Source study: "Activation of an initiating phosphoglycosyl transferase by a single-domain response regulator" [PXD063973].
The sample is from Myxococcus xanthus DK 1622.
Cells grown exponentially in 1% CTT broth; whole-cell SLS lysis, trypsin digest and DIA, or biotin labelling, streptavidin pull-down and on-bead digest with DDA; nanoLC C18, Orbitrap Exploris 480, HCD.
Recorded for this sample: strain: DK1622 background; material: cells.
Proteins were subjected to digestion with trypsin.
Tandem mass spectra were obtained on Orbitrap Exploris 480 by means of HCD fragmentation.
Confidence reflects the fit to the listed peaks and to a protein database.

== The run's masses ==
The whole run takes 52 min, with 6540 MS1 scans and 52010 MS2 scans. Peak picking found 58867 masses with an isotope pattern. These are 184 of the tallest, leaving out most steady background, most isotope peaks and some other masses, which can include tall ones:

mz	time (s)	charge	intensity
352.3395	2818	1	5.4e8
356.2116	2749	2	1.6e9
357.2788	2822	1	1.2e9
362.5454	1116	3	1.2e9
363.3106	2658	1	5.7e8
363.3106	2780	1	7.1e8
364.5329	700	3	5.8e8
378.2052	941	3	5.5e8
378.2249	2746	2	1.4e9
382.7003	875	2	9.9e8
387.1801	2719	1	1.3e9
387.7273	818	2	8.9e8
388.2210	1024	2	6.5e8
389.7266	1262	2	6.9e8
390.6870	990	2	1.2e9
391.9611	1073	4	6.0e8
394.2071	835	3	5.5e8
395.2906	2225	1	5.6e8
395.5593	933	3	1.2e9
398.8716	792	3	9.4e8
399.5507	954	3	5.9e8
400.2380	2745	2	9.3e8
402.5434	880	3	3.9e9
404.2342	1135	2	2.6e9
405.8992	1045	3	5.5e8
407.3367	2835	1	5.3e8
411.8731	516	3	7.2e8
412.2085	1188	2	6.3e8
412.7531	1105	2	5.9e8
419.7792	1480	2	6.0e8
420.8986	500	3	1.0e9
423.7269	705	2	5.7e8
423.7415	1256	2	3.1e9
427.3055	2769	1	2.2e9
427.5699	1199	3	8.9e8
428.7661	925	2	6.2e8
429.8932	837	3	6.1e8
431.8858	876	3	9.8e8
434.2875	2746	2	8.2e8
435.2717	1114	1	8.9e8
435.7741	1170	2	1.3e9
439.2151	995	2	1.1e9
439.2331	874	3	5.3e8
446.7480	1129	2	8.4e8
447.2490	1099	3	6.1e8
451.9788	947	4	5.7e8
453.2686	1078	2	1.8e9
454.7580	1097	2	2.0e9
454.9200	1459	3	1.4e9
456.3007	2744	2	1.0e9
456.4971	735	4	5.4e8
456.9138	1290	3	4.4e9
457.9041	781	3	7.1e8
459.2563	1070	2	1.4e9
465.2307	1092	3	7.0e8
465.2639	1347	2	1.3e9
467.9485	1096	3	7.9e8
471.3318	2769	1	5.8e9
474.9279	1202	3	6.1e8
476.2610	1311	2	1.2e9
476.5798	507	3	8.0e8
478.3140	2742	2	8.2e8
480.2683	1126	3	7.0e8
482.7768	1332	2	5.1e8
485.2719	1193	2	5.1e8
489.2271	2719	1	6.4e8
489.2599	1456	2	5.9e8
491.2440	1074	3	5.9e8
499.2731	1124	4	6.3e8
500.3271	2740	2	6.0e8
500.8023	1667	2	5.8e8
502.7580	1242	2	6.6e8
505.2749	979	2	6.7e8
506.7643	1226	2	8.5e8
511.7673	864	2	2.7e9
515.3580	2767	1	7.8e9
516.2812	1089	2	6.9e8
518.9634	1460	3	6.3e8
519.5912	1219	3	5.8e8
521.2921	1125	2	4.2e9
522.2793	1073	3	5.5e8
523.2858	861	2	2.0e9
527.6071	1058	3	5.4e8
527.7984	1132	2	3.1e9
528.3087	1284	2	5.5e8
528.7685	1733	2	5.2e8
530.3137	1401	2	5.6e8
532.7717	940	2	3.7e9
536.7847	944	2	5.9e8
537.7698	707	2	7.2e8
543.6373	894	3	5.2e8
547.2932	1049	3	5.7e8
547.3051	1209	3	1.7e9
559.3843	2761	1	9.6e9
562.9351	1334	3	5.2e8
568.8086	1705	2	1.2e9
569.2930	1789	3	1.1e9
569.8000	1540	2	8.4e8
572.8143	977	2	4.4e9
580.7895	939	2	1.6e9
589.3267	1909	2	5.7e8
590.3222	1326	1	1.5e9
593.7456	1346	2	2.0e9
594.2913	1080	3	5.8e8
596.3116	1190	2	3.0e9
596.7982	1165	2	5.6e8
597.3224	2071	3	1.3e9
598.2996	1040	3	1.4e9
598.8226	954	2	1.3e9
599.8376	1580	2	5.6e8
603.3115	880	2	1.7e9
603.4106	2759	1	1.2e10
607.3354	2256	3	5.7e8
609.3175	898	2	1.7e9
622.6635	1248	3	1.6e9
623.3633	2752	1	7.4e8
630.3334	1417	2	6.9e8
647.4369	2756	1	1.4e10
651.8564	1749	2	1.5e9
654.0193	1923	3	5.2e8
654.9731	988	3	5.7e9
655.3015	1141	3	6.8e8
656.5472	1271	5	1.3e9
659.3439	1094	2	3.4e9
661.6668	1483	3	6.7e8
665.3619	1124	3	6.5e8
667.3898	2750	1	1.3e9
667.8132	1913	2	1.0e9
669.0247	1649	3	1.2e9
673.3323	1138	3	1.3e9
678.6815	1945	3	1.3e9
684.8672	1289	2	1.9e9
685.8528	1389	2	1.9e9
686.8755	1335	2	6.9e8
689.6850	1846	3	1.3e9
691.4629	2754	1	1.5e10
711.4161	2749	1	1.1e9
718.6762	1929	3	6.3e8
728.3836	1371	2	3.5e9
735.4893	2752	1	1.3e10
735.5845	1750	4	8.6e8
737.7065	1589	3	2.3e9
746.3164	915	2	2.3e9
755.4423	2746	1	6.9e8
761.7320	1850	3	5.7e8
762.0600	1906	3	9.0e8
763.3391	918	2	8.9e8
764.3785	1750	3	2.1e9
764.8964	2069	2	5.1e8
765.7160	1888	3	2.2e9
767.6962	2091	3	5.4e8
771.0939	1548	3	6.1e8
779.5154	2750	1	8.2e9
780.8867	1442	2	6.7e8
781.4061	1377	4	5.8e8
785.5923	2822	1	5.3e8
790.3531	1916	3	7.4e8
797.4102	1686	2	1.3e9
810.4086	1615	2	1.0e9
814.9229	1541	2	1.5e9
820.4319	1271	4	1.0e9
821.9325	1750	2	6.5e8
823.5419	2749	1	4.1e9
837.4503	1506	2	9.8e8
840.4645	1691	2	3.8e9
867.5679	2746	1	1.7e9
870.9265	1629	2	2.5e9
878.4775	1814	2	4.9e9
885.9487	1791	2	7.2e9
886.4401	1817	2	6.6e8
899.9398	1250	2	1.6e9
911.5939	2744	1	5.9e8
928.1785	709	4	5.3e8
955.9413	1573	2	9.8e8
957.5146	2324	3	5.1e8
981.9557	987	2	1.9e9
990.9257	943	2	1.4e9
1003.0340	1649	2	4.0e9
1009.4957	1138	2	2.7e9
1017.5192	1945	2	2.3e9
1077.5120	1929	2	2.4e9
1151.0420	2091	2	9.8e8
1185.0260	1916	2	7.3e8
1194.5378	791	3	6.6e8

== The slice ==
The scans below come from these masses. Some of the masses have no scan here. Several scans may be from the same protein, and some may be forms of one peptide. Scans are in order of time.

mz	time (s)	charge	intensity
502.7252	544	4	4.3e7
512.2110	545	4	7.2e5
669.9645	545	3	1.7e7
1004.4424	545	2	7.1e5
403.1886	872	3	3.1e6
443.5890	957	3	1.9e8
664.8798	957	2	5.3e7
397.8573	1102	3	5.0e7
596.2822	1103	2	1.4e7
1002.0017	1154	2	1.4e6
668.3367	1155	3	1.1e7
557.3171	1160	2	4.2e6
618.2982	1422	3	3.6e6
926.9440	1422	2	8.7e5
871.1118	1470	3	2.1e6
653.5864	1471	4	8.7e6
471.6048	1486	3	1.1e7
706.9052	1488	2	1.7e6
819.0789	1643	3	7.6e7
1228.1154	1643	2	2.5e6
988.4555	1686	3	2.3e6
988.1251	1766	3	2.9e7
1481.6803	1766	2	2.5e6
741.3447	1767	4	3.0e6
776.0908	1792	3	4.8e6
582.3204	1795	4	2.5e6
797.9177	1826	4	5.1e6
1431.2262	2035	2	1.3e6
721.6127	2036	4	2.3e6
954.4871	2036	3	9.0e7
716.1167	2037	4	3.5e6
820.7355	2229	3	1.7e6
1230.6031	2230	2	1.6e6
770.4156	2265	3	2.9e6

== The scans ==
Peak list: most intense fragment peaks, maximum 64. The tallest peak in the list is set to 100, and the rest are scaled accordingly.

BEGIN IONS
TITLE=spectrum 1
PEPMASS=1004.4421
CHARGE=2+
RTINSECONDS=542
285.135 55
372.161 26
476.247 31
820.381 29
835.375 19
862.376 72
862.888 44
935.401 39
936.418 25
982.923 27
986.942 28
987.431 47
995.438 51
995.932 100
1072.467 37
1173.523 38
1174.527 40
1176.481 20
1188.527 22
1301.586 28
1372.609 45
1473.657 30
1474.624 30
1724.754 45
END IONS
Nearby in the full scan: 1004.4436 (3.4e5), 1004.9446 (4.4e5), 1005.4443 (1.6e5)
Sequence: FHSYTAQTHDTQDEATR
How sure: firm
Close rivals: none found
Assignments: 476.247 y4, 820.381 y7, 935.401 y8, 1072.467 y9, 1173.523 y10, 1301.586 y11, 1372.609 y12, 1473.657 y13, 862.376 y15^2+, 285.135 b2, 372.161 b3, 835.375 b7, 936.418 b8, 1188.527 b10, 995.438 parent-H2O^2+, 995.932 parent-NH3^2+, 1174.527 y10 13C

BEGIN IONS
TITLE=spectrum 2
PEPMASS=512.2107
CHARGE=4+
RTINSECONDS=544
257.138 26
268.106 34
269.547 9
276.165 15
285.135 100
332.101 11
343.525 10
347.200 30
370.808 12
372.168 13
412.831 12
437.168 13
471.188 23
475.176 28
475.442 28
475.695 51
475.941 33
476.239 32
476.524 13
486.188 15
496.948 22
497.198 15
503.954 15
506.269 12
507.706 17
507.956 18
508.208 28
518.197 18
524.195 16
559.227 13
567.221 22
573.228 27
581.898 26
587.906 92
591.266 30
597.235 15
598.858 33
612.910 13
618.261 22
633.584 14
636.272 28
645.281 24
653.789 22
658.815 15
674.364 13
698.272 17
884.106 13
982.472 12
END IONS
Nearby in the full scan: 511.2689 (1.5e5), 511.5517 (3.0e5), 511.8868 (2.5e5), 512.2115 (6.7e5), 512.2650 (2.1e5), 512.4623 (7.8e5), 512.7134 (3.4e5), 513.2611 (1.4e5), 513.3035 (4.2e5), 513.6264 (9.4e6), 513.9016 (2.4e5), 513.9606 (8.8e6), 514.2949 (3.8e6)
Relative to scan 1, the neutral mass is about 37.94 Da heavier. Shared peaks include scan 1's b2, b3 and y4.
Sequence: FHSYTAQTHDTQDEATR plus a calcium ion in place of two protons (+37.947 Da), site not determined
How sure: good
Close rivals: none found
Assignments: 276.165 y2, 347.200 y3, 476.239 y4, 591.266 y5, 370.808 y9^3+, 587.906 y15^3+, 633.584 y16^3+, 475.442 y16^4+, 285.135 b2, 372.168 b3, 636.272 b5, 524.195 b13^3+, 567.221 b14^3+, 597.235 y10-H2O^2+, 618.261 b5-H2O, 257.138 a2, 507.706 parent-H2O^4+, 507.956 parent-NH3^4+, 475.695 y16^4+ 13C, 508.208 parent-NH3^4+ 13C

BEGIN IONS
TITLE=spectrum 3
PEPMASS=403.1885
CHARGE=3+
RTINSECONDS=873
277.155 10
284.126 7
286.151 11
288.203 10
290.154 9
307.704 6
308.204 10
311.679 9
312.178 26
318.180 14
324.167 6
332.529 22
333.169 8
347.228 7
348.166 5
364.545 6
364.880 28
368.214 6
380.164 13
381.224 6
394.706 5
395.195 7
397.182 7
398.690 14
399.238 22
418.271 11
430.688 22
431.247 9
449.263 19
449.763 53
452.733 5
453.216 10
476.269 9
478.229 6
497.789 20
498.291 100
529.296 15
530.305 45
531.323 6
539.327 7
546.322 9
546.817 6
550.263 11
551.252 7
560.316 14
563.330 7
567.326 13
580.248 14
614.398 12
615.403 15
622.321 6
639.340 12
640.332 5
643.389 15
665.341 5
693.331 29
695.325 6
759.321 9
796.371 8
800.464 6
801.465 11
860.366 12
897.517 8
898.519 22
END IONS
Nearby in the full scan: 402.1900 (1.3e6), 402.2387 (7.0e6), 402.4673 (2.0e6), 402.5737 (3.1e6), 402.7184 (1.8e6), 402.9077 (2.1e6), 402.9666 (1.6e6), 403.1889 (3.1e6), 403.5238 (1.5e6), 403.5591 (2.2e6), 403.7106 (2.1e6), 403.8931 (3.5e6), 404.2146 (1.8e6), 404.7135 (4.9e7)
Sequence: FSITGGM(+15.99)ADHR
How sure: good
Close rivals: none found
Assignments: 312.178 y2, 759.321 y7, 380.164 y7^2+, 860.366 y8, 430.688 y8^2+, 695.325 y7-CH4SO, 348.166 y7-CH4SO^2+, 796.371 y8-CH4SO, 398.690 y8-CH4SO^2+, 478.229 y9-H2O^2+, 397.182 parent-H2O^3+

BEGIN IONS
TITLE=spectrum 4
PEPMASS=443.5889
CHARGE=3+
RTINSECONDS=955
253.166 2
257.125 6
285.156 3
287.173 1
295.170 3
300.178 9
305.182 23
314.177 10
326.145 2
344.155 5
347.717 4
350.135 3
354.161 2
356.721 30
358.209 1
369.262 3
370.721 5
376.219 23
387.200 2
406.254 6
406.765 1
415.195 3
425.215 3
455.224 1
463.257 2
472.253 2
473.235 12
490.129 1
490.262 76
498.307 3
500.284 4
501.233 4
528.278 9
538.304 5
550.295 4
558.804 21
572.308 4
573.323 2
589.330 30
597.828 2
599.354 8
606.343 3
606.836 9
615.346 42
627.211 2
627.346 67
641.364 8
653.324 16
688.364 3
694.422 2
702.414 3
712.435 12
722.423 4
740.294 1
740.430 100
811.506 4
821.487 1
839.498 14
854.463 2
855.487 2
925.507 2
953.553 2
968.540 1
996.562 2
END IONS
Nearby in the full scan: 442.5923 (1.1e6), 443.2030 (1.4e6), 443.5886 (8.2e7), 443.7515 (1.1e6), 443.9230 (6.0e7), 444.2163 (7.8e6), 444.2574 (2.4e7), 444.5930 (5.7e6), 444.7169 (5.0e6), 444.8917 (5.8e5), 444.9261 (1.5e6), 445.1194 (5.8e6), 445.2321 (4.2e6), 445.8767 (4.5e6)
Sequence: VLREELVNAASK
How sure: firm
Close rivals: none found
Assignments: 305.182 y3, 376.219 y4, 490.262 y5, 589.330 y6, 295.170 y6^2+, 702.414 y7, 558.804 y10^2+, 615.346 y11^2+, 369.262 b3, 498.307 b4, 627.346 b5, 314.177 b5^2+, 740.430 b6, 370.721 b6^2+, 839.498 b7, 287.173 y3-H2O, 358.209 y4-H2O, 472.253 y5-H2O, 473.235 y5-NH3, 572.308 y6-NH3, 550.295 y10-NH3^2+, 606.343 y11-H2O^2+, 606.836 y11-NH3^2+, 722.423 b6-H2O, 821.487 b7-H2O, 599.354 a5, 712.435 a6, 811.506 a7, 257.125 internal NAA, 285.156 internal VNA, 344.155 internal NAAS, 415.195 internal REE, 528.278 internal LREE

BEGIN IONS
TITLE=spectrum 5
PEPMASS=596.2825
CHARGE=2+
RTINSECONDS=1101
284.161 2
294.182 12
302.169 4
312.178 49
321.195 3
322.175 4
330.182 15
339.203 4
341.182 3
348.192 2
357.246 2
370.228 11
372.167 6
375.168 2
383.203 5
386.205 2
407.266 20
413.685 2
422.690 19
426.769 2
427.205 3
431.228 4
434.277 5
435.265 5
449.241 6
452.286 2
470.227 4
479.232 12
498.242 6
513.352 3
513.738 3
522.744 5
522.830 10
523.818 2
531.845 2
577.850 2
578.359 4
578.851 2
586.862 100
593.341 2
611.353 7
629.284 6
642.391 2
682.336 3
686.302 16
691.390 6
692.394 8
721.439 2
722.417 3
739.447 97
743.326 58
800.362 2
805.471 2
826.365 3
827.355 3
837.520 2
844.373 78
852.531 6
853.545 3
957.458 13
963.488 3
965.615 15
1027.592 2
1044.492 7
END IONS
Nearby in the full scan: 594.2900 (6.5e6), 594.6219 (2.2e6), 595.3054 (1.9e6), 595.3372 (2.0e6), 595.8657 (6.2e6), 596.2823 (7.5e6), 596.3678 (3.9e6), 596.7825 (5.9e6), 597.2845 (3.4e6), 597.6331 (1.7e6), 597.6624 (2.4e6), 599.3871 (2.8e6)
Relative to scan 3, the neutral mass is about 15.99 Da lighter. Recurring here: scan 3's y2. Moved by the same mass, divided by the ion's charge: that scan's y7 to 743.326, y7^2+ to 372.167, y8 to 844.373, y8^2+ to 422.690.
Sequence: FSITGGMADHR
How sure: firm
Close rivals: none found
Assignments: 312.178 y2, 427.205 y3, 498.242 y4, 629.284 y5, 686.302 y6, 743.326 y7, 372.167 y7^2+, 844.373 y8, 422.690 y8^2+, 957.458 y9, 479.232 y9^2+, 1044.492 y10, 522.744 y10^2+, 348.192 b3, 449.241 b4, 826.365 y8-H2O, 827.355 y8-NH3, 413.685 y8-H2O^2+, 470.227 y9-H2O^2+, 513.738 y10-H2O^2+, 330.182 b3-H2O, 431.228 b4-H2O, 284.161 internal SIT-H2O, 302.169 internal SIT
Likely also present: QPLIPERPIK (2+), giving 339.203 b3, 452.286 b4, 513.352 y4, 642.391 y5, 739.447 y6, 852.531 y7, 965.615 y8

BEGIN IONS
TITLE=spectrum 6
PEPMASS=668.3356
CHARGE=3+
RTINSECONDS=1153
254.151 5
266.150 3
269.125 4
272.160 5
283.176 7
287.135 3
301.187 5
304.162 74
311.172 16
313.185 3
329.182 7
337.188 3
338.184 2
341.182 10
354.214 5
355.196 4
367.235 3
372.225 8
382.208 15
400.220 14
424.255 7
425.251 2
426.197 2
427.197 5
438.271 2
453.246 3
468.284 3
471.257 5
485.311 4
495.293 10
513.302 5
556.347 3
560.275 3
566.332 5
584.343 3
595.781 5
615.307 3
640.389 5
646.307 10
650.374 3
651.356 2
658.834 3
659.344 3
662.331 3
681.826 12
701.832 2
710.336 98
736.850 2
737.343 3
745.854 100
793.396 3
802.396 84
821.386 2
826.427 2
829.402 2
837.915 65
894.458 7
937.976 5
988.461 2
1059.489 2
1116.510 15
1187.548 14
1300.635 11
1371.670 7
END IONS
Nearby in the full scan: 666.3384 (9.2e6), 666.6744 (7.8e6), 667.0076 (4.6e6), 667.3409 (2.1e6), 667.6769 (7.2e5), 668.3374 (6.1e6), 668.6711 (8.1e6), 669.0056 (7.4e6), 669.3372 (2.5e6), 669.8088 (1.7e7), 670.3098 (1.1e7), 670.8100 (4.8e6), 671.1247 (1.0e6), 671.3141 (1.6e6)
Sequence: GASLALAGATAC(+57.02)STRPVDER
How sure: firm
Close rivals: none found
Assignments: 304.162 y2, 615.307 y5, 595.781 y10^2+, 646.307 y11^2+, 681.826 y12^2+, 710.336 y13^2+, 745.854 y14^2+, 802.396 y15^2+, 837.915 y16^2+, 894.458 y17^2+, 937.976 y18^2+, 329.182 b4, 400.220 b5, 513.302 b6, 584.343 b7, 287.135 y2-NH3, 736.850 y14-H2O^2+, 737.343 y14-NH3^2+, 793.396 y15-H2O^2+, 829.402 y16-NH3^2+, 311.172 b4-H2O, 382.208 b5-H2O, 495.293 b6-H2O, 566.332 b7-H2O, 1371.670 b15-NH3, 301.187 a4, 372.225 a5, 485.311 a6, 556.347 a7, 662.331 parent-H2O^3+, 254.151 internal ASL-H2O, 272.160 internal ASL, 313.185 internal ALAG

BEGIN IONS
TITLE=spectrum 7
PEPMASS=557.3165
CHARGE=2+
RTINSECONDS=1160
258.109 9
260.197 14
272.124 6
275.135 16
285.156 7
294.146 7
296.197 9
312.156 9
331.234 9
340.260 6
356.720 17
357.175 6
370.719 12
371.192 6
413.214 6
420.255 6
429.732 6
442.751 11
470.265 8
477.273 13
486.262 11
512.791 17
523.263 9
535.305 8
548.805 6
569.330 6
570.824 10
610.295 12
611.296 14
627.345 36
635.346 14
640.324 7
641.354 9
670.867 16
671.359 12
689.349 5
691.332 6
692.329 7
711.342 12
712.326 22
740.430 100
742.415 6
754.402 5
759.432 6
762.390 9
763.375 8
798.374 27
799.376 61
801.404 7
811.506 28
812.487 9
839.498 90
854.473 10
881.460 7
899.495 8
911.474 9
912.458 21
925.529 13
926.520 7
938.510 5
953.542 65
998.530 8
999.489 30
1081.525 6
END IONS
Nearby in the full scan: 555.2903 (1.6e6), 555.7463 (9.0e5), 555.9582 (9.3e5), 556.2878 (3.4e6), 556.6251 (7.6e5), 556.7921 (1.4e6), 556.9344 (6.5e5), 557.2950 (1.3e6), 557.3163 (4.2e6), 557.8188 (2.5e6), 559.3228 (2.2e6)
Relative to scan 4, the neutral mass is about 215.13 Da lighter. The peaks in common include that scan's b5, b6, b6^2+ and b7. Shifted by that mass: that scan's y5 to 275.135 (y3 here).
Sequence: VLREELVNAA
How sure: firm
Close rivals: none found
Assignments: 275.135 y3, 627.345 b5, 740.430 b6, 370.719 b6^2+, 839.498 b7, 420.255 b7^2+, 953.542 b8, 477.273 b8^2+, 512.791 b9^2+, 258.109 y3-NH3, 357.175 y4-NH3, 470.265 y5-NH3, 811.506 a7, 548.805 parent-NH3^2+, 285.156 internal VNA

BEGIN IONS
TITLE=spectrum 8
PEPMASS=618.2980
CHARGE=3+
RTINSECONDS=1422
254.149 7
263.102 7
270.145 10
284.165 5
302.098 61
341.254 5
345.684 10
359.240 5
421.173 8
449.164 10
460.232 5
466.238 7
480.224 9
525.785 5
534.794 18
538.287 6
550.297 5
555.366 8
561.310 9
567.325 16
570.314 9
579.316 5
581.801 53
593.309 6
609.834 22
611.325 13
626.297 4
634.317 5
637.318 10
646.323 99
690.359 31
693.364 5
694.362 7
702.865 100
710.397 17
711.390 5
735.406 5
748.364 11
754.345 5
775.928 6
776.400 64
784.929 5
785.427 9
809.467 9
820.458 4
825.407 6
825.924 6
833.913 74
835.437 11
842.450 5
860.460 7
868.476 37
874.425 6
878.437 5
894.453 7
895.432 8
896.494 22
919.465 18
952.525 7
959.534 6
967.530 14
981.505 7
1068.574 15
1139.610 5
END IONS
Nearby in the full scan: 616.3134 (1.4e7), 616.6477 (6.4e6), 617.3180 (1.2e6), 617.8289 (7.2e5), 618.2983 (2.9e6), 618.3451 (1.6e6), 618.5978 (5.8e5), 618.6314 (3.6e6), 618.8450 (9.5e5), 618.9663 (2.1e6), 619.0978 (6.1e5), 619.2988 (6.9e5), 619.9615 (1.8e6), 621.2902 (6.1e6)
Sequence: DADFLESRPENLGYAR
How sure: firm
Close rivals: none found
Assignments: 466.238 y4, 579.316 y5, 693.364 y6, 919.465 y8, 460.232 y8^2+, 538.287 y9^2+, 581.801 y10^2+, 646.323 y11^2+, 702.865 y12^2+, 776.400 y13^2+, 833.913 y14^2+, 302.098 b3, 449.164 b4, 637.318 y11-H2O^2+, 694.362 y12-NH3^2+, 825.407 y14-NH3^2+, 421.173 a4, 263.102 internal DF

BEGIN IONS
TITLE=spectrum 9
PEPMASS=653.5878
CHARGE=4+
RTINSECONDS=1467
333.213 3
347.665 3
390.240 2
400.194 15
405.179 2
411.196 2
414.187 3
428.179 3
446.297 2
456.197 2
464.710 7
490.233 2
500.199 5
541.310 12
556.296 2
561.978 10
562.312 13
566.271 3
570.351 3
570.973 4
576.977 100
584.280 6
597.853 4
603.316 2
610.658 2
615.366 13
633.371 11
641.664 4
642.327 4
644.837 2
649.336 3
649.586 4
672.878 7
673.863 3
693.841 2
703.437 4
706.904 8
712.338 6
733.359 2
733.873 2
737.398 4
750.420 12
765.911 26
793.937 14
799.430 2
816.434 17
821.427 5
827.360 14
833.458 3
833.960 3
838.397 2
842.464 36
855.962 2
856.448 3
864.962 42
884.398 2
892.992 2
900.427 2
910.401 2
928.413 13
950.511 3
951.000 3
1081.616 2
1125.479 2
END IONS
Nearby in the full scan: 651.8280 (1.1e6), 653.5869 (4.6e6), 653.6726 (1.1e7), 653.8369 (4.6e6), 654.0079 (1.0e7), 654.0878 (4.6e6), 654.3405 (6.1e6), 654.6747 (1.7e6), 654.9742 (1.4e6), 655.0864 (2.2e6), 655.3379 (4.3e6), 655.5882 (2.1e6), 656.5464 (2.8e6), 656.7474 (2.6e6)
Sequence: RDGAPSQDTPSSFALPVVTDRPAAR
How sure: firm
Close rivals: none found
Assignments: 570.351 y5, 1081.616 y10, 541.310 y10^2+, 597.853 y11^2+, 633.371 y12^2+, 706.904 y13^2+, 750.420 y14^2+, 793.937 y15^2+, 842.464 y16^2+, 561.978 y16^3+, 892.992 y17^2+, 400.194 b4, 584.280 b6, 712.338 b7, 827.360 b8, 414.187 b8^2+, 928.413 b9, 464.710 b9^2+, 833.458 y16-H2O^2+, 566.271 b6-H2O, 347.665 b7-H2O^2+, 405.179 b8-H2O^2+, 910.401 b9-H2O, 456.197 b9-NH3^2+, 649.336 parent-NH3^4+, 428.179 internal PSQD, 490.233 internal PSSFA, 603.316 internal PSSFAL, 562.312 y16^3+ 13C, 649.586 parent-NH3^4+ 13C, 833.960 y16-H2O^2+ 13C

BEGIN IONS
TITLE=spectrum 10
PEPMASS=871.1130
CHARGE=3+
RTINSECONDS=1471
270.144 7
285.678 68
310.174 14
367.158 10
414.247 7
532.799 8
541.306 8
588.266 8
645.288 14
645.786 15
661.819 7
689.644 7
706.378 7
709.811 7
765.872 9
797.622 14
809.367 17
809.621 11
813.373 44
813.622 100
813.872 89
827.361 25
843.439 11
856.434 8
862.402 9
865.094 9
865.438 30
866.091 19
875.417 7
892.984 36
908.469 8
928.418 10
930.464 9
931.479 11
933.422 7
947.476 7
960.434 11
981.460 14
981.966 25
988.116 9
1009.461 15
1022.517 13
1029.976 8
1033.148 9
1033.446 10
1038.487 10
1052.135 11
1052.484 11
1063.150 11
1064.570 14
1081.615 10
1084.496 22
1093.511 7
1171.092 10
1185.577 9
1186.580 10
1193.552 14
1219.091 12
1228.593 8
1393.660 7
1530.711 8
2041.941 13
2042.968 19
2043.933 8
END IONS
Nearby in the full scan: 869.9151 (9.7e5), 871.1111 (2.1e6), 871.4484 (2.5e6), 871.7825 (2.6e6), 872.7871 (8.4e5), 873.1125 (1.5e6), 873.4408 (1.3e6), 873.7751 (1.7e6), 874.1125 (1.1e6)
Same neutral mass as scan 9, at another charge and at about the same time. The peaks in common include scan 9's b8, b9, y10, y10^2+ and y17^2+.
Sequence: RDGAPSQDTPSSFALPVVTDRPAAR
How sure: good
Close rivals: none found
Assignments: 414.247 y4, 285.678 y5^2+, 1081.615 y10, 541.306 y10^2+, 892.984 y17^2+, 827.361 b8, 928.418 b9, 1530.711 b15, 765.872 b15^2+, 1219.091 b24^2+, 1064.570 y10-NH3, 532.799 y10-NH3^2+, 809.367 b8-H2O, 865.094 parent-H2O^3+, 865.438 parent-NH3^3+

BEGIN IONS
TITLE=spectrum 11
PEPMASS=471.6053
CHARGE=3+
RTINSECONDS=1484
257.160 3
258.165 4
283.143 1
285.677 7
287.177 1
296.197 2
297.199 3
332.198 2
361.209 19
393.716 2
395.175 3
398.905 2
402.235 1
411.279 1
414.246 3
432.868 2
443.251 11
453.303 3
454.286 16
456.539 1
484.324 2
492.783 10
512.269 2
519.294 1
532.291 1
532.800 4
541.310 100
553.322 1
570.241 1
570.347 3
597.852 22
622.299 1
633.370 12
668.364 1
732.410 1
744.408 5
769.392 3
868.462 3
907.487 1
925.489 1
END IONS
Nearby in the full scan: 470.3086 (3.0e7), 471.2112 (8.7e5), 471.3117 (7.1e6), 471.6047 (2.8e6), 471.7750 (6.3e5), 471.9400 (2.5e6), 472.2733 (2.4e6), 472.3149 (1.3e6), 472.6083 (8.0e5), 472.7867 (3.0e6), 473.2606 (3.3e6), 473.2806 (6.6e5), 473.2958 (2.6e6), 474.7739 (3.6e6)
Against scan 10, the neutral mass is about 1198.52 Da lighter. Shared peaks include that scan's y4, y5^2+ and y10^2+.
Sequence: FALPVVTDRPAAR
How sure: firm
Close rivals: none found
Assignments: 414.246 y4, 570.347 y5, 285.677 y5^2+, 393.716 y7^2+, 443.251 y8^2+, 492.783 y9^2+, 541.310 y10^2+, 361.209 y10^3+, 597.852 y11^2+, 398.905 y11^3+, 633.370 y12^2+, 332.198 b3, 553.322 y5-NH3, 769.392 y7-NH3, 868.462 y8-NH3, 532.800 y10-NH3^2+, 296.197 internal PVV, 512.269 internal PVVTD

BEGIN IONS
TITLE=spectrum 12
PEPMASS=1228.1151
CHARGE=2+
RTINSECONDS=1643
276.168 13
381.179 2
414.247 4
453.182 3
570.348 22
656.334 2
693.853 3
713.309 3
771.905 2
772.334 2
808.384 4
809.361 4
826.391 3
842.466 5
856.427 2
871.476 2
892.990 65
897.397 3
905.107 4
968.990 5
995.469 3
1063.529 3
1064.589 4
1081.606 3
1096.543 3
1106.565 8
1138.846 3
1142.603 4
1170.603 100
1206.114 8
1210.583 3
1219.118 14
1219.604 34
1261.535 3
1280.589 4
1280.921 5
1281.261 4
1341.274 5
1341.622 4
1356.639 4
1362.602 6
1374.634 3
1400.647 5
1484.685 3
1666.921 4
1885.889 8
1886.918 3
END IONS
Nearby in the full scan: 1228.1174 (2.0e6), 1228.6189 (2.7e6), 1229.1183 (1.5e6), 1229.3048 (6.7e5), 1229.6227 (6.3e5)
Relative to scan 10, this peptide measures about 156.10 Da lighter. Shared peaks include that scan's y4, y10 and y17^2+. Moved by the same mass: scan 10's b15 to 1374.634 (b14 here).
Sequence: DGAPSQDTPSSFALPVVTDRPAAR
How sure: good
Close rivals: none found
Assignments: 414.247 y4, 570.348 y5, 1081.606 y10, 842.466 y16^2+, 892.990 y17^2+, 1106.565 y21^2+, 1170.603 y23^2+, 1261.535 b13, 1374.634 b14, 1885.889 b19, 1064.589 y10-NH3, 1096.543 b22-H2O^2+, 1219.118 parent-H2O^2+, 1219.604 parent-NH3^2+

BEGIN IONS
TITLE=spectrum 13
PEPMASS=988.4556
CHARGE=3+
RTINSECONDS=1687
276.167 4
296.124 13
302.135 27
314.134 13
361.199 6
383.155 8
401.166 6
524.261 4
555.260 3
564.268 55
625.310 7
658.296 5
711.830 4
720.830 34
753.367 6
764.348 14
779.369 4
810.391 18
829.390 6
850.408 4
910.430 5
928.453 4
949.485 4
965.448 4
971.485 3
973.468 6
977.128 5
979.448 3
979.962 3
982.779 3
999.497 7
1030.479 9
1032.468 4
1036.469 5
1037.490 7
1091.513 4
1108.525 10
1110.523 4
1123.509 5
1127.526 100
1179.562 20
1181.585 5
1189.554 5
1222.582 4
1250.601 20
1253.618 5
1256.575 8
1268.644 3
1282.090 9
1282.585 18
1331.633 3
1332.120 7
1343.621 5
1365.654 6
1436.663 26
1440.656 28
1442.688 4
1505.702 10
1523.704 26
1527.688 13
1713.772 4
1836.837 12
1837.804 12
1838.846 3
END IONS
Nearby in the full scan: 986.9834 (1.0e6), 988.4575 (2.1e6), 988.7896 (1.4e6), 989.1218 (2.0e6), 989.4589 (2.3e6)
Sequence: SDVVGEALEHAAAN(+0.98)ASPSEPGYGQTYWR
How sure: good
Close rivals: none found
Assignments: 361.199 y2, 524.261 y3, 625.310 y4, 753.367 y5, 810.391 y6, 973.468 y7, 1030.479 y8, 1127.526 y9, 564.268 y9^2+, 1256.575 y10, 1343.621 y11, 1440.656 y12, 720.830 y12^2+, 1527.688 y13, 764.348 y13^2+, 1713.772 y15, 1032.468 y19^2+, 1282.090 y24^2+, 1331.633 y25^2+, 302.135 b3, 658.296 b7, 1037.490 b10, 1108.525 b11, 1179.562 b12, 1250.601 b13, 1365.654 b14, 1436.663 b15, 1523.704 b16, 1836.837 b19, 555.260 y9-H2O^2+, 711.830 y12-H2O^2+, 1837.804 y17-H2O, 1505.702 b16-H2O, 982.779 parent-NH3^3+, 296.124 internal PSE-H2O, 314.134 internal PSE, 401.166 internal SPSE, 1282.585 y24^2+ 13C

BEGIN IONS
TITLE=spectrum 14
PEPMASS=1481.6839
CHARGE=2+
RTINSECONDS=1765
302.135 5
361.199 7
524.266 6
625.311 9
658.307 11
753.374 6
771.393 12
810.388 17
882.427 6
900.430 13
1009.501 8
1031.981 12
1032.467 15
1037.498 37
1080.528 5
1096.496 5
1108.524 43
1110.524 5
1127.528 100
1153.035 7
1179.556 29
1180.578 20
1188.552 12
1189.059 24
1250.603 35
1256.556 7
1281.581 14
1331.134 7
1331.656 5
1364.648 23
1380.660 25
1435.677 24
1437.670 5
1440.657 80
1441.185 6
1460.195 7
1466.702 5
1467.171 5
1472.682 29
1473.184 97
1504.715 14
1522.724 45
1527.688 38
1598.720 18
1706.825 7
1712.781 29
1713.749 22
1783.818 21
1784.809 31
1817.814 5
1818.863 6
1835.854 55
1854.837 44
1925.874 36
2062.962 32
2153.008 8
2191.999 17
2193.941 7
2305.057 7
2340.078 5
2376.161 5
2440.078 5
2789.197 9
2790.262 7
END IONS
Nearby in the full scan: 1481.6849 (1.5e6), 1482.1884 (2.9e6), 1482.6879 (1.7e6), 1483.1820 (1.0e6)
Relative to scan 13, this peptide measures about 0.99 Da lighter. Shared peaks include that scan's y3, y4, y5, y6, y9, y10, y12 and y13. Shifted by that mass: scan 13's b14 to 1364.648, b15 to 1435.677, b16 to 1522.724, b19 to 1835.854, y15 to 1712.781.
Sequence: SDVVGEALEHAAANASPSEPGYGQTYWR
How sure: firm
Close rivals: none found
Assignments: 361.199 y2, 524.266 y3, 625.311 y4, 753.374 y5, 810.388 y6, 1127.528 y9, 1256.556 y10, 1440.657 y12, 1527.688 y13, 1598.720 y14, 1712.781 y15, 1783.818 y16, 1854.837 y17, 1925.874 y18, 2062.962 y19, 1031.981 y19^2+, 2191.999 y20, 1096.496 y20^2+, 2305.057 y21, 1153.035 y21^2+, 1188.552 y22^2+, 1281.581 y24^2+, 1331.134 y25^2+, 1380.660 y26^2+, 302.135 b3, 658.307 b7, 771.393 b8, 900.430 b9, 1037.498 b10, 1108.524 b11, 1179.556 b12, 1250.603 b13, 1364.648 b14, 1435.677 b15, 1522.724 b16, 1706.825 b18, 1835.854 b19, 2153.008 b22, 882.427 b9-H2O, 1504.715 b16-H2O, 1817.814 b19-H2O, 1009.501 a10, 1080.528 a11, 1472.682 parent-H2O^2+, 1473.184 parent-NH3^2+, 1189.059 y22^2+ 13C, 1784.809 y16 13C

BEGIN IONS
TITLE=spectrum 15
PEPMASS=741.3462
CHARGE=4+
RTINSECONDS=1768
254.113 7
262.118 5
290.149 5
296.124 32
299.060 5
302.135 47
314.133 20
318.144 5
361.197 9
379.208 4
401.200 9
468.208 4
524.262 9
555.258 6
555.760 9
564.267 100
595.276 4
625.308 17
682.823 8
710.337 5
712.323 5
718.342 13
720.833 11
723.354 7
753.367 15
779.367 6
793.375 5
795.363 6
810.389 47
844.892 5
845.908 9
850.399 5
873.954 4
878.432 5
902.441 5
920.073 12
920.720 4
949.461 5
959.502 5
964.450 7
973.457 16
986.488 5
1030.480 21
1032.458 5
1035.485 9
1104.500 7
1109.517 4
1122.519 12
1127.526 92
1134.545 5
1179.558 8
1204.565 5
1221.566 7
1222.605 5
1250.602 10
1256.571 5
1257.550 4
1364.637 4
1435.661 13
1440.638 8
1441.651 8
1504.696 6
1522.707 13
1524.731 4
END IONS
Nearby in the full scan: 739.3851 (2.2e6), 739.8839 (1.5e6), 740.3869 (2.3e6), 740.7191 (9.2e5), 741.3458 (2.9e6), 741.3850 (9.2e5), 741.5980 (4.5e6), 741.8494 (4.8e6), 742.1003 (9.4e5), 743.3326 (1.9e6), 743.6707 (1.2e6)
Same neutral mass as scan 14, in a different charge state and at about the same time. Shared peaks include scan 14's y2, y3, y4, y5, y6, y9, y10 and y12.
Sequence: SDVVGEALEHAAANASPSEPGYGQTYWR
How sure: firm
Close rivals: none found
Assignments: 361.197 y2, 524.262 y3, 625.308 y4, 753.367 y5, 810.389 y6, 973.457 y7, 1030.480 y8, 1127.526 y9, 564.267 y9^2+, 1256.571 y10, 1440.638 y12, 720.833 y12^2+, 302.135 b3, 401.200 b4, 1179.558 b12, 1250.602 b13, 1364.637 b14, 682.823 b14^2+, 1435.661 b15, 718.342 b15^2+, 1522.707 b16, 793.375 y6-NH3, 1109.517 y9-H2O, 555.258 y9-H2O^2+, 555.760 y9-NH3^2+, 712.323 y12-NH3^2+, 1504.696 b16-H2O, 844.892 b18-H2O^2+, 1222.605 a13, 296.124 internal PSE-H2O, 314.133 internal PSE, 318.144 internal PGY, 468.208 internal PSEPG, 1441.651 y12 13C

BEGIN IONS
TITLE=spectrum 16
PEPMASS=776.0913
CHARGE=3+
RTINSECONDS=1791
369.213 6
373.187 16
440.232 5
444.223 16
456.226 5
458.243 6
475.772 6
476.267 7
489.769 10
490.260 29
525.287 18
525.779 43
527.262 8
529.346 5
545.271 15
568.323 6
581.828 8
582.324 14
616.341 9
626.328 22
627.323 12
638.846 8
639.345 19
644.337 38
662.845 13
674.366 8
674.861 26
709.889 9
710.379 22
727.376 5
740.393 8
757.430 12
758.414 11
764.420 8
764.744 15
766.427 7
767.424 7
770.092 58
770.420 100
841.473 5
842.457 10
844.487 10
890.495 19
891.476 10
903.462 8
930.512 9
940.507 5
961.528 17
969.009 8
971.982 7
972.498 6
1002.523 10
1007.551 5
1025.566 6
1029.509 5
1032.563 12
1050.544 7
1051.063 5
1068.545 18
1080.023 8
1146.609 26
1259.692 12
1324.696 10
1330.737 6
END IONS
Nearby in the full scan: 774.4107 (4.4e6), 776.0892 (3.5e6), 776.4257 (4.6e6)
Sequence: QPAAVHALAHAINAALGNTGTTVK
How sure: good
Close rivals: none found
Assignments: 890.495 y9, 961.528 y10, 1032.563 y11, 1146.609 y12, 1259.692 y13, 1330.737 y14, 930.512 y19^2+, 1051.063 y22^2+, 841.473 b9-H2O, 842.457 b9-NH3, 489.769 b10-H2O^2+, 490.260 b10-NH3^2+, 1050.544 b11-NH3, 525.287 b11-H2O^2+, 525.779 b11-NH3^2+, 581.828 b12-H2O^2+, 582.324 b12-NH3^2+, 638.846 b13-H2O^2+, 639.345 b13-NH3^2+, 674.366 b14-H2O^2+, 674.861 b14-NH3^2+, 709.889 b15-H2O^2+, 710.379 b15-NH3^2+, 766.427 b16-H2O^2+, 770.092 parent-H2O^3+, 770.420 parent-NH3^3+

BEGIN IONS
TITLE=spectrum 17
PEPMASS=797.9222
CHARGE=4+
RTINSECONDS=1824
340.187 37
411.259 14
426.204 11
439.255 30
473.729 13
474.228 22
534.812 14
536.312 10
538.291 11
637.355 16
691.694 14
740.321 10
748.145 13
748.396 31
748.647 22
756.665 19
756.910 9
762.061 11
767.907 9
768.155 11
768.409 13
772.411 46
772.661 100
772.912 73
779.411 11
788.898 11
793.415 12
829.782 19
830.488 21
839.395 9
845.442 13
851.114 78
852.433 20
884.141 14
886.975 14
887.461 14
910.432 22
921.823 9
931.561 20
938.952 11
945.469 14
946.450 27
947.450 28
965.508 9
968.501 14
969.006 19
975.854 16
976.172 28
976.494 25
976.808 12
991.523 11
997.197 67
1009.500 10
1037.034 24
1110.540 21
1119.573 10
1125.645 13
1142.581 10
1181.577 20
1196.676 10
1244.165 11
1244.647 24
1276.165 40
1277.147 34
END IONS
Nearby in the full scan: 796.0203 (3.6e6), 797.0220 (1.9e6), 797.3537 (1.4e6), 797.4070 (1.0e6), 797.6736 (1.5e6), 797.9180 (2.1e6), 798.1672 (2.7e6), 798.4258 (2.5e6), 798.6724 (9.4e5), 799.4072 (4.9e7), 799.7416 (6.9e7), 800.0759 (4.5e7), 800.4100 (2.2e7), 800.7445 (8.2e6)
Sequence: TPPELVPGNPLHYASGM(+15.99)TLAGHTSGLLITAR with an M+1 precursor
How sure: good
Close rivals: none found
Assignments: 931.561 y9, 534.812 y10^2+, 1125.645 y11, 1196.676 y12, 886.975 y18^2+, 968.501 y19^2+, 1037.034 y20^2+, 691.694 y20^3+, 1276.165 y25^2+, 851.114 y25^3+, 884.141 y26^3+, 921.823 y27^3+, 997.197 y29^3+, 748.145 y29^4+, 772.411 y30^4+, 538.291 b5, 637.355 b6, 1244.165 y25-CH4SO^2+, 887.461 b9-H2O, 793.415 parent-NH3^4+, 340.187 internal PEL, 439.255 internal PELV, 536.312 internal PPELV, 748.396 y29^4+ 13C, 748.647 y29^4+ 13C2, 772.661 y30^4+ 13C, 772.912 y30^4+ 13C2, 969.006 y19^2+ 13C

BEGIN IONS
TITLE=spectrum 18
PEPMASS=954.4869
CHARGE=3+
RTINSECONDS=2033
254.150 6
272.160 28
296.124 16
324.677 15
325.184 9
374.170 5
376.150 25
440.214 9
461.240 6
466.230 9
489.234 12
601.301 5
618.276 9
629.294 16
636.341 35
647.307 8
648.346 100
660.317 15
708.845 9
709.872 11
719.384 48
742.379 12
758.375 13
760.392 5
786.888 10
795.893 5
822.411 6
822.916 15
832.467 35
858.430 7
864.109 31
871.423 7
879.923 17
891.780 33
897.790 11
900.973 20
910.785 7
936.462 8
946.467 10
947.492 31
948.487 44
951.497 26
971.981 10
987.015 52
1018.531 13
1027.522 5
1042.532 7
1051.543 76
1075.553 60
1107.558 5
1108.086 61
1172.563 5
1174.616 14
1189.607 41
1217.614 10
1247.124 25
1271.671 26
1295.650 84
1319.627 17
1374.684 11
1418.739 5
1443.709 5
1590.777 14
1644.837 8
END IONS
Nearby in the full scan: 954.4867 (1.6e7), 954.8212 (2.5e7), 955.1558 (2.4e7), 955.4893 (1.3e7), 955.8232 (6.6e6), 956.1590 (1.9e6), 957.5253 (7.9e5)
Sequence: LGTPDYLEATRPEFPVGADLAPTGFAR
How sure: firm
Close rivals: none found
Assignments: 648.346 y6, 324.677 y6^2+, 719.384 y7, 832.467 y8, 947.492 y9, 1018.531 y10, 1075.553 y11, 1174.616 y12, 1271.671 y13, 636.341 y13^2+, 1418.739 y14, 709.872 y14^2+, 1644.837 y16, 822.916 y16^2+, 900.973 y17^2+, 951.497 y18^2+, 987.015 y19^2+, 1051.543 y20^2+, 1108.086 y21^2+, 1189.607 y22^2+, 1247.124 y23^2+, 1295.650 y24^2+, 864.109 y24^3+, 897.790 y25^3+, 1374.684 y26^2+, 272.160 b3, 647.307 b6, 760.392 b7, 1217.614 b11, 1443.709 b13, 1590.777 b14, 795.893 b14^2+, 1107.558 b21^2+, 1042.532 y20-H2O^2+, 254.150 b3-H2O, 466.230 b5-H2O, 629.294 b6-H2O, 742.379 b7-H2O, 871.423 b8-H2O, 786.888 b14-H2O^2+, 948.487 parent-H2O^3+, 374.170 internal PEF, 376.150 internal PDY, 440.214 internal PVGAD, 489.234 internal PDYL, 618.276 internal PDYLE

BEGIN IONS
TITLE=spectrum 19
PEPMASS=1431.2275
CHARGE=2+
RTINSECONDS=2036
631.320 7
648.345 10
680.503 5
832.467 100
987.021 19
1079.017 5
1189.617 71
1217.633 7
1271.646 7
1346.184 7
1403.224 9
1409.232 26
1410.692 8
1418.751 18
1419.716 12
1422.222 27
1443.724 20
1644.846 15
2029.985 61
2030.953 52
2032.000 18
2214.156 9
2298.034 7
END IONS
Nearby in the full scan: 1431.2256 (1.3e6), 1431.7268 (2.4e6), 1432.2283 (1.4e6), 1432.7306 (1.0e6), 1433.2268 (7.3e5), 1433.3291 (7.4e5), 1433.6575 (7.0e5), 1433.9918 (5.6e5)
The same neutral mass as scan 18, at another charge and at about the same time. Recurring here: scan 18's b11, b13, y6, y8, y14, y16, y19^2+ and y22^2+.
Sequence: LGTPDYLEATRPEFPVGADLAPTGFAR
How sure: good
Close rivals: none found
Assignments: 648.345 y6, 832.467 y8, 1418.751 y14, 1644.846 y16, 987.021 y19^2+, 1189.617 y22^2+, 1346.184 y25^2+, 1217.633 b11, 1443.724 b13, 2029.985 b19, 631.320 y6-NH3, 1422.222 parent-H2O^2+

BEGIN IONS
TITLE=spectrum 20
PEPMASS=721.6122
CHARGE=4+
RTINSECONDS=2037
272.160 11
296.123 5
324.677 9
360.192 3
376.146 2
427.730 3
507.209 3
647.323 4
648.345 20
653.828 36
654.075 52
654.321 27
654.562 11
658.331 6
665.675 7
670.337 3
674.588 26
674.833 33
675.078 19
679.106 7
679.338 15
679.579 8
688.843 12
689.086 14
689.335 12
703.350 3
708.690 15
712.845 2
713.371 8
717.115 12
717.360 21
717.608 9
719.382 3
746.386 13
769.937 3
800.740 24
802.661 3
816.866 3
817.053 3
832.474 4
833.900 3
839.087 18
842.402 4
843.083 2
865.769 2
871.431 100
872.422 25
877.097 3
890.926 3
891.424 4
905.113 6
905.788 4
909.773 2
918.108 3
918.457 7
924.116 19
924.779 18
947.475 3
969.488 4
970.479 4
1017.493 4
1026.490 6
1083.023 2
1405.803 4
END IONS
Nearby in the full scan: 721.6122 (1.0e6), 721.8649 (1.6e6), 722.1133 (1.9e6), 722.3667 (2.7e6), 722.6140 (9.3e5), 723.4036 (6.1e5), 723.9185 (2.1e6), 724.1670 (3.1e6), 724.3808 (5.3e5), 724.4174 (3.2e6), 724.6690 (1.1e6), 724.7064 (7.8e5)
Relative to scan 18, the neutral mass is about 21.98 Da heavier. Shared peaks include that scan's b3, y6, y6^2+, y7 and y8. Moved by the same mass, divided by the ion's charge: that scan's y9 to 969.488, y13^2+ to 647.323, y16^2+ to 833.900, y24^3+ to 871.431, y25^3+ to 905.113.
Sequence: LGTPDYLEATRPEFPVGADLAPTGFAR with a sodium ion in place of a proton (+21.982 Da); the site is not settled
How sure: good
Close rivals: none found
Assignments: 648.345 y6, 324.677 y6^2+, 719.382 y7, 360.192 y7^2+, 832.474 y8, 969.488 y9, 647.323 y13^2+, 833.900 y16^2+, 665.675 y19^3+, 708.690 y20^3+, 746.386 y21^3+, 800.740 y22^3+, 839.087 y23^3+, 871.431 y24^3+, 653.828 y24^4+, 905.113 y25^3+, 924.116 y26^3+, 272.160 b3, 1026.490 b19^2+, 1083.023 b20^2+, 1017.493 b19-H2O^2+, 717.115 parent-H2O^4+, 717.360 parent-NH3^4+, 654.075 y24^4+ 13C, 654.321 y24^4+ 13C2, 717.608 parent-NH3^4+ 13C

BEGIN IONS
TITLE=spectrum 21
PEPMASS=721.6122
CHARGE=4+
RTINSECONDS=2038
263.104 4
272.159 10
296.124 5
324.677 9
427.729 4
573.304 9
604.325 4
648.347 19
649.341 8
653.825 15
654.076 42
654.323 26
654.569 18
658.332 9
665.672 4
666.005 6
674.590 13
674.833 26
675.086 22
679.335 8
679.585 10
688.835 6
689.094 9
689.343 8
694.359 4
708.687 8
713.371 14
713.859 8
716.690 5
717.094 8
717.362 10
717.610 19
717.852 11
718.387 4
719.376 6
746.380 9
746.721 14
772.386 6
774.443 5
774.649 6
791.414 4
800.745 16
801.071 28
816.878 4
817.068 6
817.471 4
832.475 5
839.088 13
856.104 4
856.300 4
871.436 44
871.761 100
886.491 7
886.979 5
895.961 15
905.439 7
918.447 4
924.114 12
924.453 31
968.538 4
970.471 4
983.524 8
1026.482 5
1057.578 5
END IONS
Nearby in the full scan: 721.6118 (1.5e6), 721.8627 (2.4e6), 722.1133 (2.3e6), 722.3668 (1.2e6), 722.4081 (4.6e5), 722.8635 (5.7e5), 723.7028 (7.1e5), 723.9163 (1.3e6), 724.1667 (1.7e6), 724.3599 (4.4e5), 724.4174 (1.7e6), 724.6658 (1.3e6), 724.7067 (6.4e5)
Sequence: LGTPDYLEATRPEFPVGADLAPTGFAR with a sodium ion in place of a proton (+21.982 Da); the site is not settled
How sure: tentative
Close rivals: none found
Assignments: 648.347 y6, 324.677 y6^2+, 719.376 y7, 832.475 y8, 665.672 y19^3+, 708.687 y20^3+, 746.380 y21^3+, 800.745 y22^3+, 839.088 y23^3+, 871.436 y24^3+, 653.825 y24^4+, 924.114 y26^3+, 272.159 b3, 1026.482 b19^2+, 713.859 b13-NH3^2+, 717.362 parent-NH3^4+, 654.076 y24^4+ 13C, 654.323 y24^4+ 13C2, 654.569 y24^4+ 13C3, 666.005 y19^3+ 13C, 717.610 parent-NH3^4+ 13C, 746.721 y21^3+ 13C, 924.453 y26^3+ 13C

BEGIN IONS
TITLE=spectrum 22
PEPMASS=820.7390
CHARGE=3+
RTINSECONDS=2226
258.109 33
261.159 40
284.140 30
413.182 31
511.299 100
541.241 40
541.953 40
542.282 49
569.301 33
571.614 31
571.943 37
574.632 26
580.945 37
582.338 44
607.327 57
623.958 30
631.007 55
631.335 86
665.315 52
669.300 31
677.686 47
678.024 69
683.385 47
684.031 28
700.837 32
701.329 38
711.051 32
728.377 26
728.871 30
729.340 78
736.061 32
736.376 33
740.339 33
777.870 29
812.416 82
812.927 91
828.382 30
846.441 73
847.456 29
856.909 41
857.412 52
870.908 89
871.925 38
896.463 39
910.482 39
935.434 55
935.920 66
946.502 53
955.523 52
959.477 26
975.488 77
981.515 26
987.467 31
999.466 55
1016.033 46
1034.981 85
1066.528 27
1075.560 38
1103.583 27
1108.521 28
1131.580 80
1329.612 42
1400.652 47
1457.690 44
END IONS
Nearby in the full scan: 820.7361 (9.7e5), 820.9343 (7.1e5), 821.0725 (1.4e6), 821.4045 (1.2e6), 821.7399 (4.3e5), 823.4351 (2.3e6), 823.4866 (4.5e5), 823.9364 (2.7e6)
Sequence: IEGNPDHPVNQGAAGPWEQAFLL
How sure: firm
Close rivals: none found
Assignments: 1131.580 y10, 975.488 y18^2+, 959.477 b9, 1329.612 b13, 665.315 b13^2+, 1400.652 b14, 700.837 b14^2+, 1457.690 b15, 729.340 b15^2+, 777.870 b16^2+, 870.908 b17^2+, 935.434 b18^2+, 999.466 b19^2+, 1034.981 b20^2+, 1108.521 b21^2+, 413.182 internal PWE, 541.241 internal PWEQ

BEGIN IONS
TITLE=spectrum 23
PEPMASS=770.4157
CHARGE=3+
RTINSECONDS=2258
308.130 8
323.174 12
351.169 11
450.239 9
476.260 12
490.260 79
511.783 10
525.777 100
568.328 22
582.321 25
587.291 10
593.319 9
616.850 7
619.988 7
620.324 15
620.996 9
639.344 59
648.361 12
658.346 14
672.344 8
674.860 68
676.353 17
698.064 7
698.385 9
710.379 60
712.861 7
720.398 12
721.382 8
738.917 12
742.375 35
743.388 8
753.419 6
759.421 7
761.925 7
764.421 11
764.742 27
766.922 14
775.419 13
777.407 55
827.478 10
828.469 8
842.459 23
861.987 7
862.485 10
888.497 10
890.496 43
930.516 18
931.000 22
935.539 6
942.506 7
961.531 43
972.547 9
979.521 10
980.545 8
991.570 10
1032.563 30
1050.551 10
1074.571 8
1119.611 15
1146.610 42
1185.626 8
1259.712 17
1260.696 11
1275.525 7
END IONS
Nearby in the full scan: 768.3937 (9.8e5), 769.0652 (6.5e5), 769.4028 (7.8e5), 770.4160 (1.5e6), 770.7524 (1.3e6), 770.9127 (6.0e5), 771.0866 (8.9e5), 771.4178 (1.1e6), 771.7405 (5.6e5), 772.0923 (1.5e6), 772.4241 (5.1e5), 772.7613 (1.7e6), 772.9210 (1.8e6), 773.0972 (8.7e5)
Compared with scan 16, this peptide measures about 17.03 Da lighter. The peaks in common include scan 16's y9, y10, y11, y12, y13 and y19^2+.
Sequence: (-17.03)-QPAAVHALAHAINAALGNTGTTVK
How sure: firm
Close rivals: none found
Assignments: 720.398 y7, 777.407 y8, 890.496 y9, 961.531 y10, 1032.563 y11, 1146.610 y12, 1259.712 y13, 861.987 y18^2+, 930.516 y19^2+, 351.169 b4, 450.239 b5, 587.291 b6, 842.459 b9, 979.521 b10, 490.260 b10^2+, 1050.551 b11, 525.777 b11^2+, 582.321 b12^2+, 639.344 b13^2+, 674.860 b14^2+, 710.379 b15^2+, 766.922 b16^2+, 753.419 b8-H2O, 323.174 a4, 764.421 parent-H2O^3+, 764.742 parent-NH3^3+, 476.260 internal PAAVH, 862.485 y18^2+ 13C

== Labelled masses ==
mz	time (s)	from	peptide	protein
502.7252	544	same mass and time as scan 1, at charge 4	FHSYTAQTHDTQDEATR	Molybdopterin oxidoreductase, iron-sulfur binding subunit (Q1CZF9)
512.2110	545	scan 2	FHSYTAQTHDTQDEATR and a calcium ion in place of two protons (+37.947 Da), position not fixed by the fragments	Molybdopterin oxidoreductase, iron-sulfur binding subunit (Q1CZF9)
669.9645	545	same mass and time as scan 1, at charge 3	FHSYTAQTHDTQDEATR	Molybdopterin oxidoreductase, iron-sulfur binding subunit (Q1CZF9)
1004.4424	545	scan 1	FHSYTAQTHDTQDEATR	Molybdopterin oxidoreductase, iron-sulfur binding subunit (Q1CZF9)
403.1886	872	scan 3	FSITGGM(+15.99)ADHR	Molybdopterin oxidoreductase, iron-sulfur binding subunit (Q1CZF9)
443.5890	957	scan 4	VLREELVNAASK	Molybdopterin oxidoreductase, iron-sulfur binding subunit (Q1CZF9)
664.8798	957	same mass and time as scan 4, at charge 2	VLREELVNAASK	Molybdopterin oxidoreductase, iron-sulfur binding subunit (Q1CZF9)
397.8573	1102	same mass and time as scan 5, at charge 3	FSITGGMADHR	Molybdopterin oxidoreductase, iron-sulfur binding subunit (Q1CZF9)
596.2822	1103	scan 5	FSITGGMADHR	Molybdopterin oxidoreductase, iron-sulfur binding subunit (Q1CZF9)
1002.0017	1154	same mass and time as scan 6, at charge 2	GASLALAGATAC(+57.02)STRPVDER	Molybdopterin oxidoreductase, iron-sulfur binding subunit (Q1CZF9)
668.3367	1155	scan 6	GASLALAGATAC(+57.02)STRPVDER	Molybdopterin oxidoreductase, iron-sulfur binding subunit (Q1CZF9)
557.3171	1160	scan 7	VLREELVNAA	Molybdopterin oxidoreductase, iron-sulfur binding subunit (Q1CZF9)
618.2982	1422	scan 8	DADFLESRPENLGYAR	Molybdopterin oxidoreductase, iron-sulfur binding subunit (Q1CZF9)
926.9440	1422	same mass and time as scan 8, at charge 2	DADFLESRPENLGYAR	Molybdopterin oxidoreductase, iron-sulfur binding subunit (Q1CZF9)
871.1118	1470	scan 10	RDGAPSQDTPSSFALPVVTDRPAAR	Molybdopterin oxidoreductase, iron-sulfur binding subunit (Q1CZF9)
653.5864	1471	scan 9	RDGAPSQDTPSSFALPVVTDRPAAR	Molybdopterin oxidoreductase, iron-sulfur binding subunit (Q1CZF9)
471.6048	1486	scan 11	FALPVVTDRPAAR	Molybdopterin oxidoreductase, iron-sulfur binding subunit (Q1CZF9)
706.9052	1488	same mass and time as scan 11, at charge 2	FALPVVTDRPAAR	Molybdopterin oxidoreductase, iron-sulfur binding subunit (Q1CZF9)
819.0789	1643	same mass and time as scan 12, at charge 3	DGAPSQDTPSSFALPVVTDRPAAR	Molybdopterin oxidoreductase, iron-sulfur binding subunit (Q1CZF9)
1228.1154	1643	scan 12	DGAPSQDTPSSFALPVVTDRPAAR	Molybdopterin oxidoreductase, iron-sulfur binding subunit (Q1CZF9)
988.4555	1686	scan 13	SDVVGEALEHAAAN(+0.98)ASPSEPGYGQTYWR	Molybdopterin oxidoreductase, iron-sulfur binding subunit (Q1CZF9)
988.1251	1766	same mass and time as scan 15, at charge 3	SDVVGEALEHAAANASPSEPGYGQTYWR	Molybdopterin oxidoreductase, iron-sulfur binding subunit (Q1CZF9)
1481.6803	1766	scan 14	SDVVGEALEHAAANASPSEPGYGQTYWR	Molybdopterin oxidoreductase, iron-sulfur binding subunit (Q1CZF9)
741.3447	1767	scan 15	SDVVGEALEHAAANASPSEPGYGQTYWR	Molybdopterin oxidoreductase, iron-sulfur binding subunit (Q1CZF9)
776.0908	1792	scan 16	QPAAVHALAHAINAALGNTGTTVK	Molybdopterin oxidoreductase, iron-sulfur binding subunit (Q1CZF9)
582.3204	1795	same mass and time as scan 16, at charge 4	QPAAVHALAHAINAALGNTGTTVK	Molybdopterin oxidoreductase, iron-sulfur binding subunit (Q1CZF9)
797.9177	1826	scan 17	TPPELVPGNPLHYASGM(+15.99)TLAGHTSGLLITAR with an M+1 precursor	Molybdopterin oxidoreductase, iron-sulfur binding subunit (Q1CZF9)
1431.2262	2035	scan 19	LGTPDYLEATRPEFPVGADLAPTGFAR	Molybdopterin oxidoreductase, iron-sulfur binding subunit (Q1CZF9)
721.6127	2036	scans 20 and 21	LGTPDYLEATRPEFPVGADLAPTGFAR + a sodium ion in place of a proton (+21.982 Da) (site open)	Molybdopterin oxidoreductase, iron-sulfur binding subunit (Q1CZF9)
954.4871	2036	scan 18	LGTPDYLEATRPEFPVGADLAPTGFAR	Molybdopterin oxidoreductase, iron-sulfur binding subunit (Q1CZF9)
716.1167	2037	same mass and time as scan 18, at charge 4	LGTPDYLEATRPEFPVGADLAPTGFAR	Molybdopterin oxidoreductase, iron-sulfur binding subunit (Q1CZF9)
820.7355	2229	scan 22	IEGNPDHPVNQGAAGPWEQAFLL	Molybdopterin oxidoreductase, iron-sulfur binding subunit (Q1CZF9)
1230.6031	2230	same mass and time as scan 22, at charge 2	IEGNPDHPVNQGAAGPWEQAFLL	Molybdopterin oxidoreductase, iron-sulfur binding subunit (Q1CZF9)
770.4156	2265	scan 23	(-17.03)-QPAAVHALAHAINAALGNTGTTVK	Molybdopterin oxidoreductase, iron-sulfur binding subunit (Q1CZF9)

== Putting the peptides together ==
- Scans 1, 2, 3, 4, 5, 6, 7, 8, 9, 10, 11, 12, 13, 14, 15, 16, 17, 18, 19, 20, 22 and 23: 14 peptides of Molybdopterin oxidoreductase, iron-sulfur binding subunit (MXAN_6079, Q1CZF9). These scans cover residues 5-57, 63-89, 97-116, 123-153, 160-182, 204-215, 253-269, 293-308, 331-341 and 408-431 of its 1064 residues. Scan 21 may belong here too.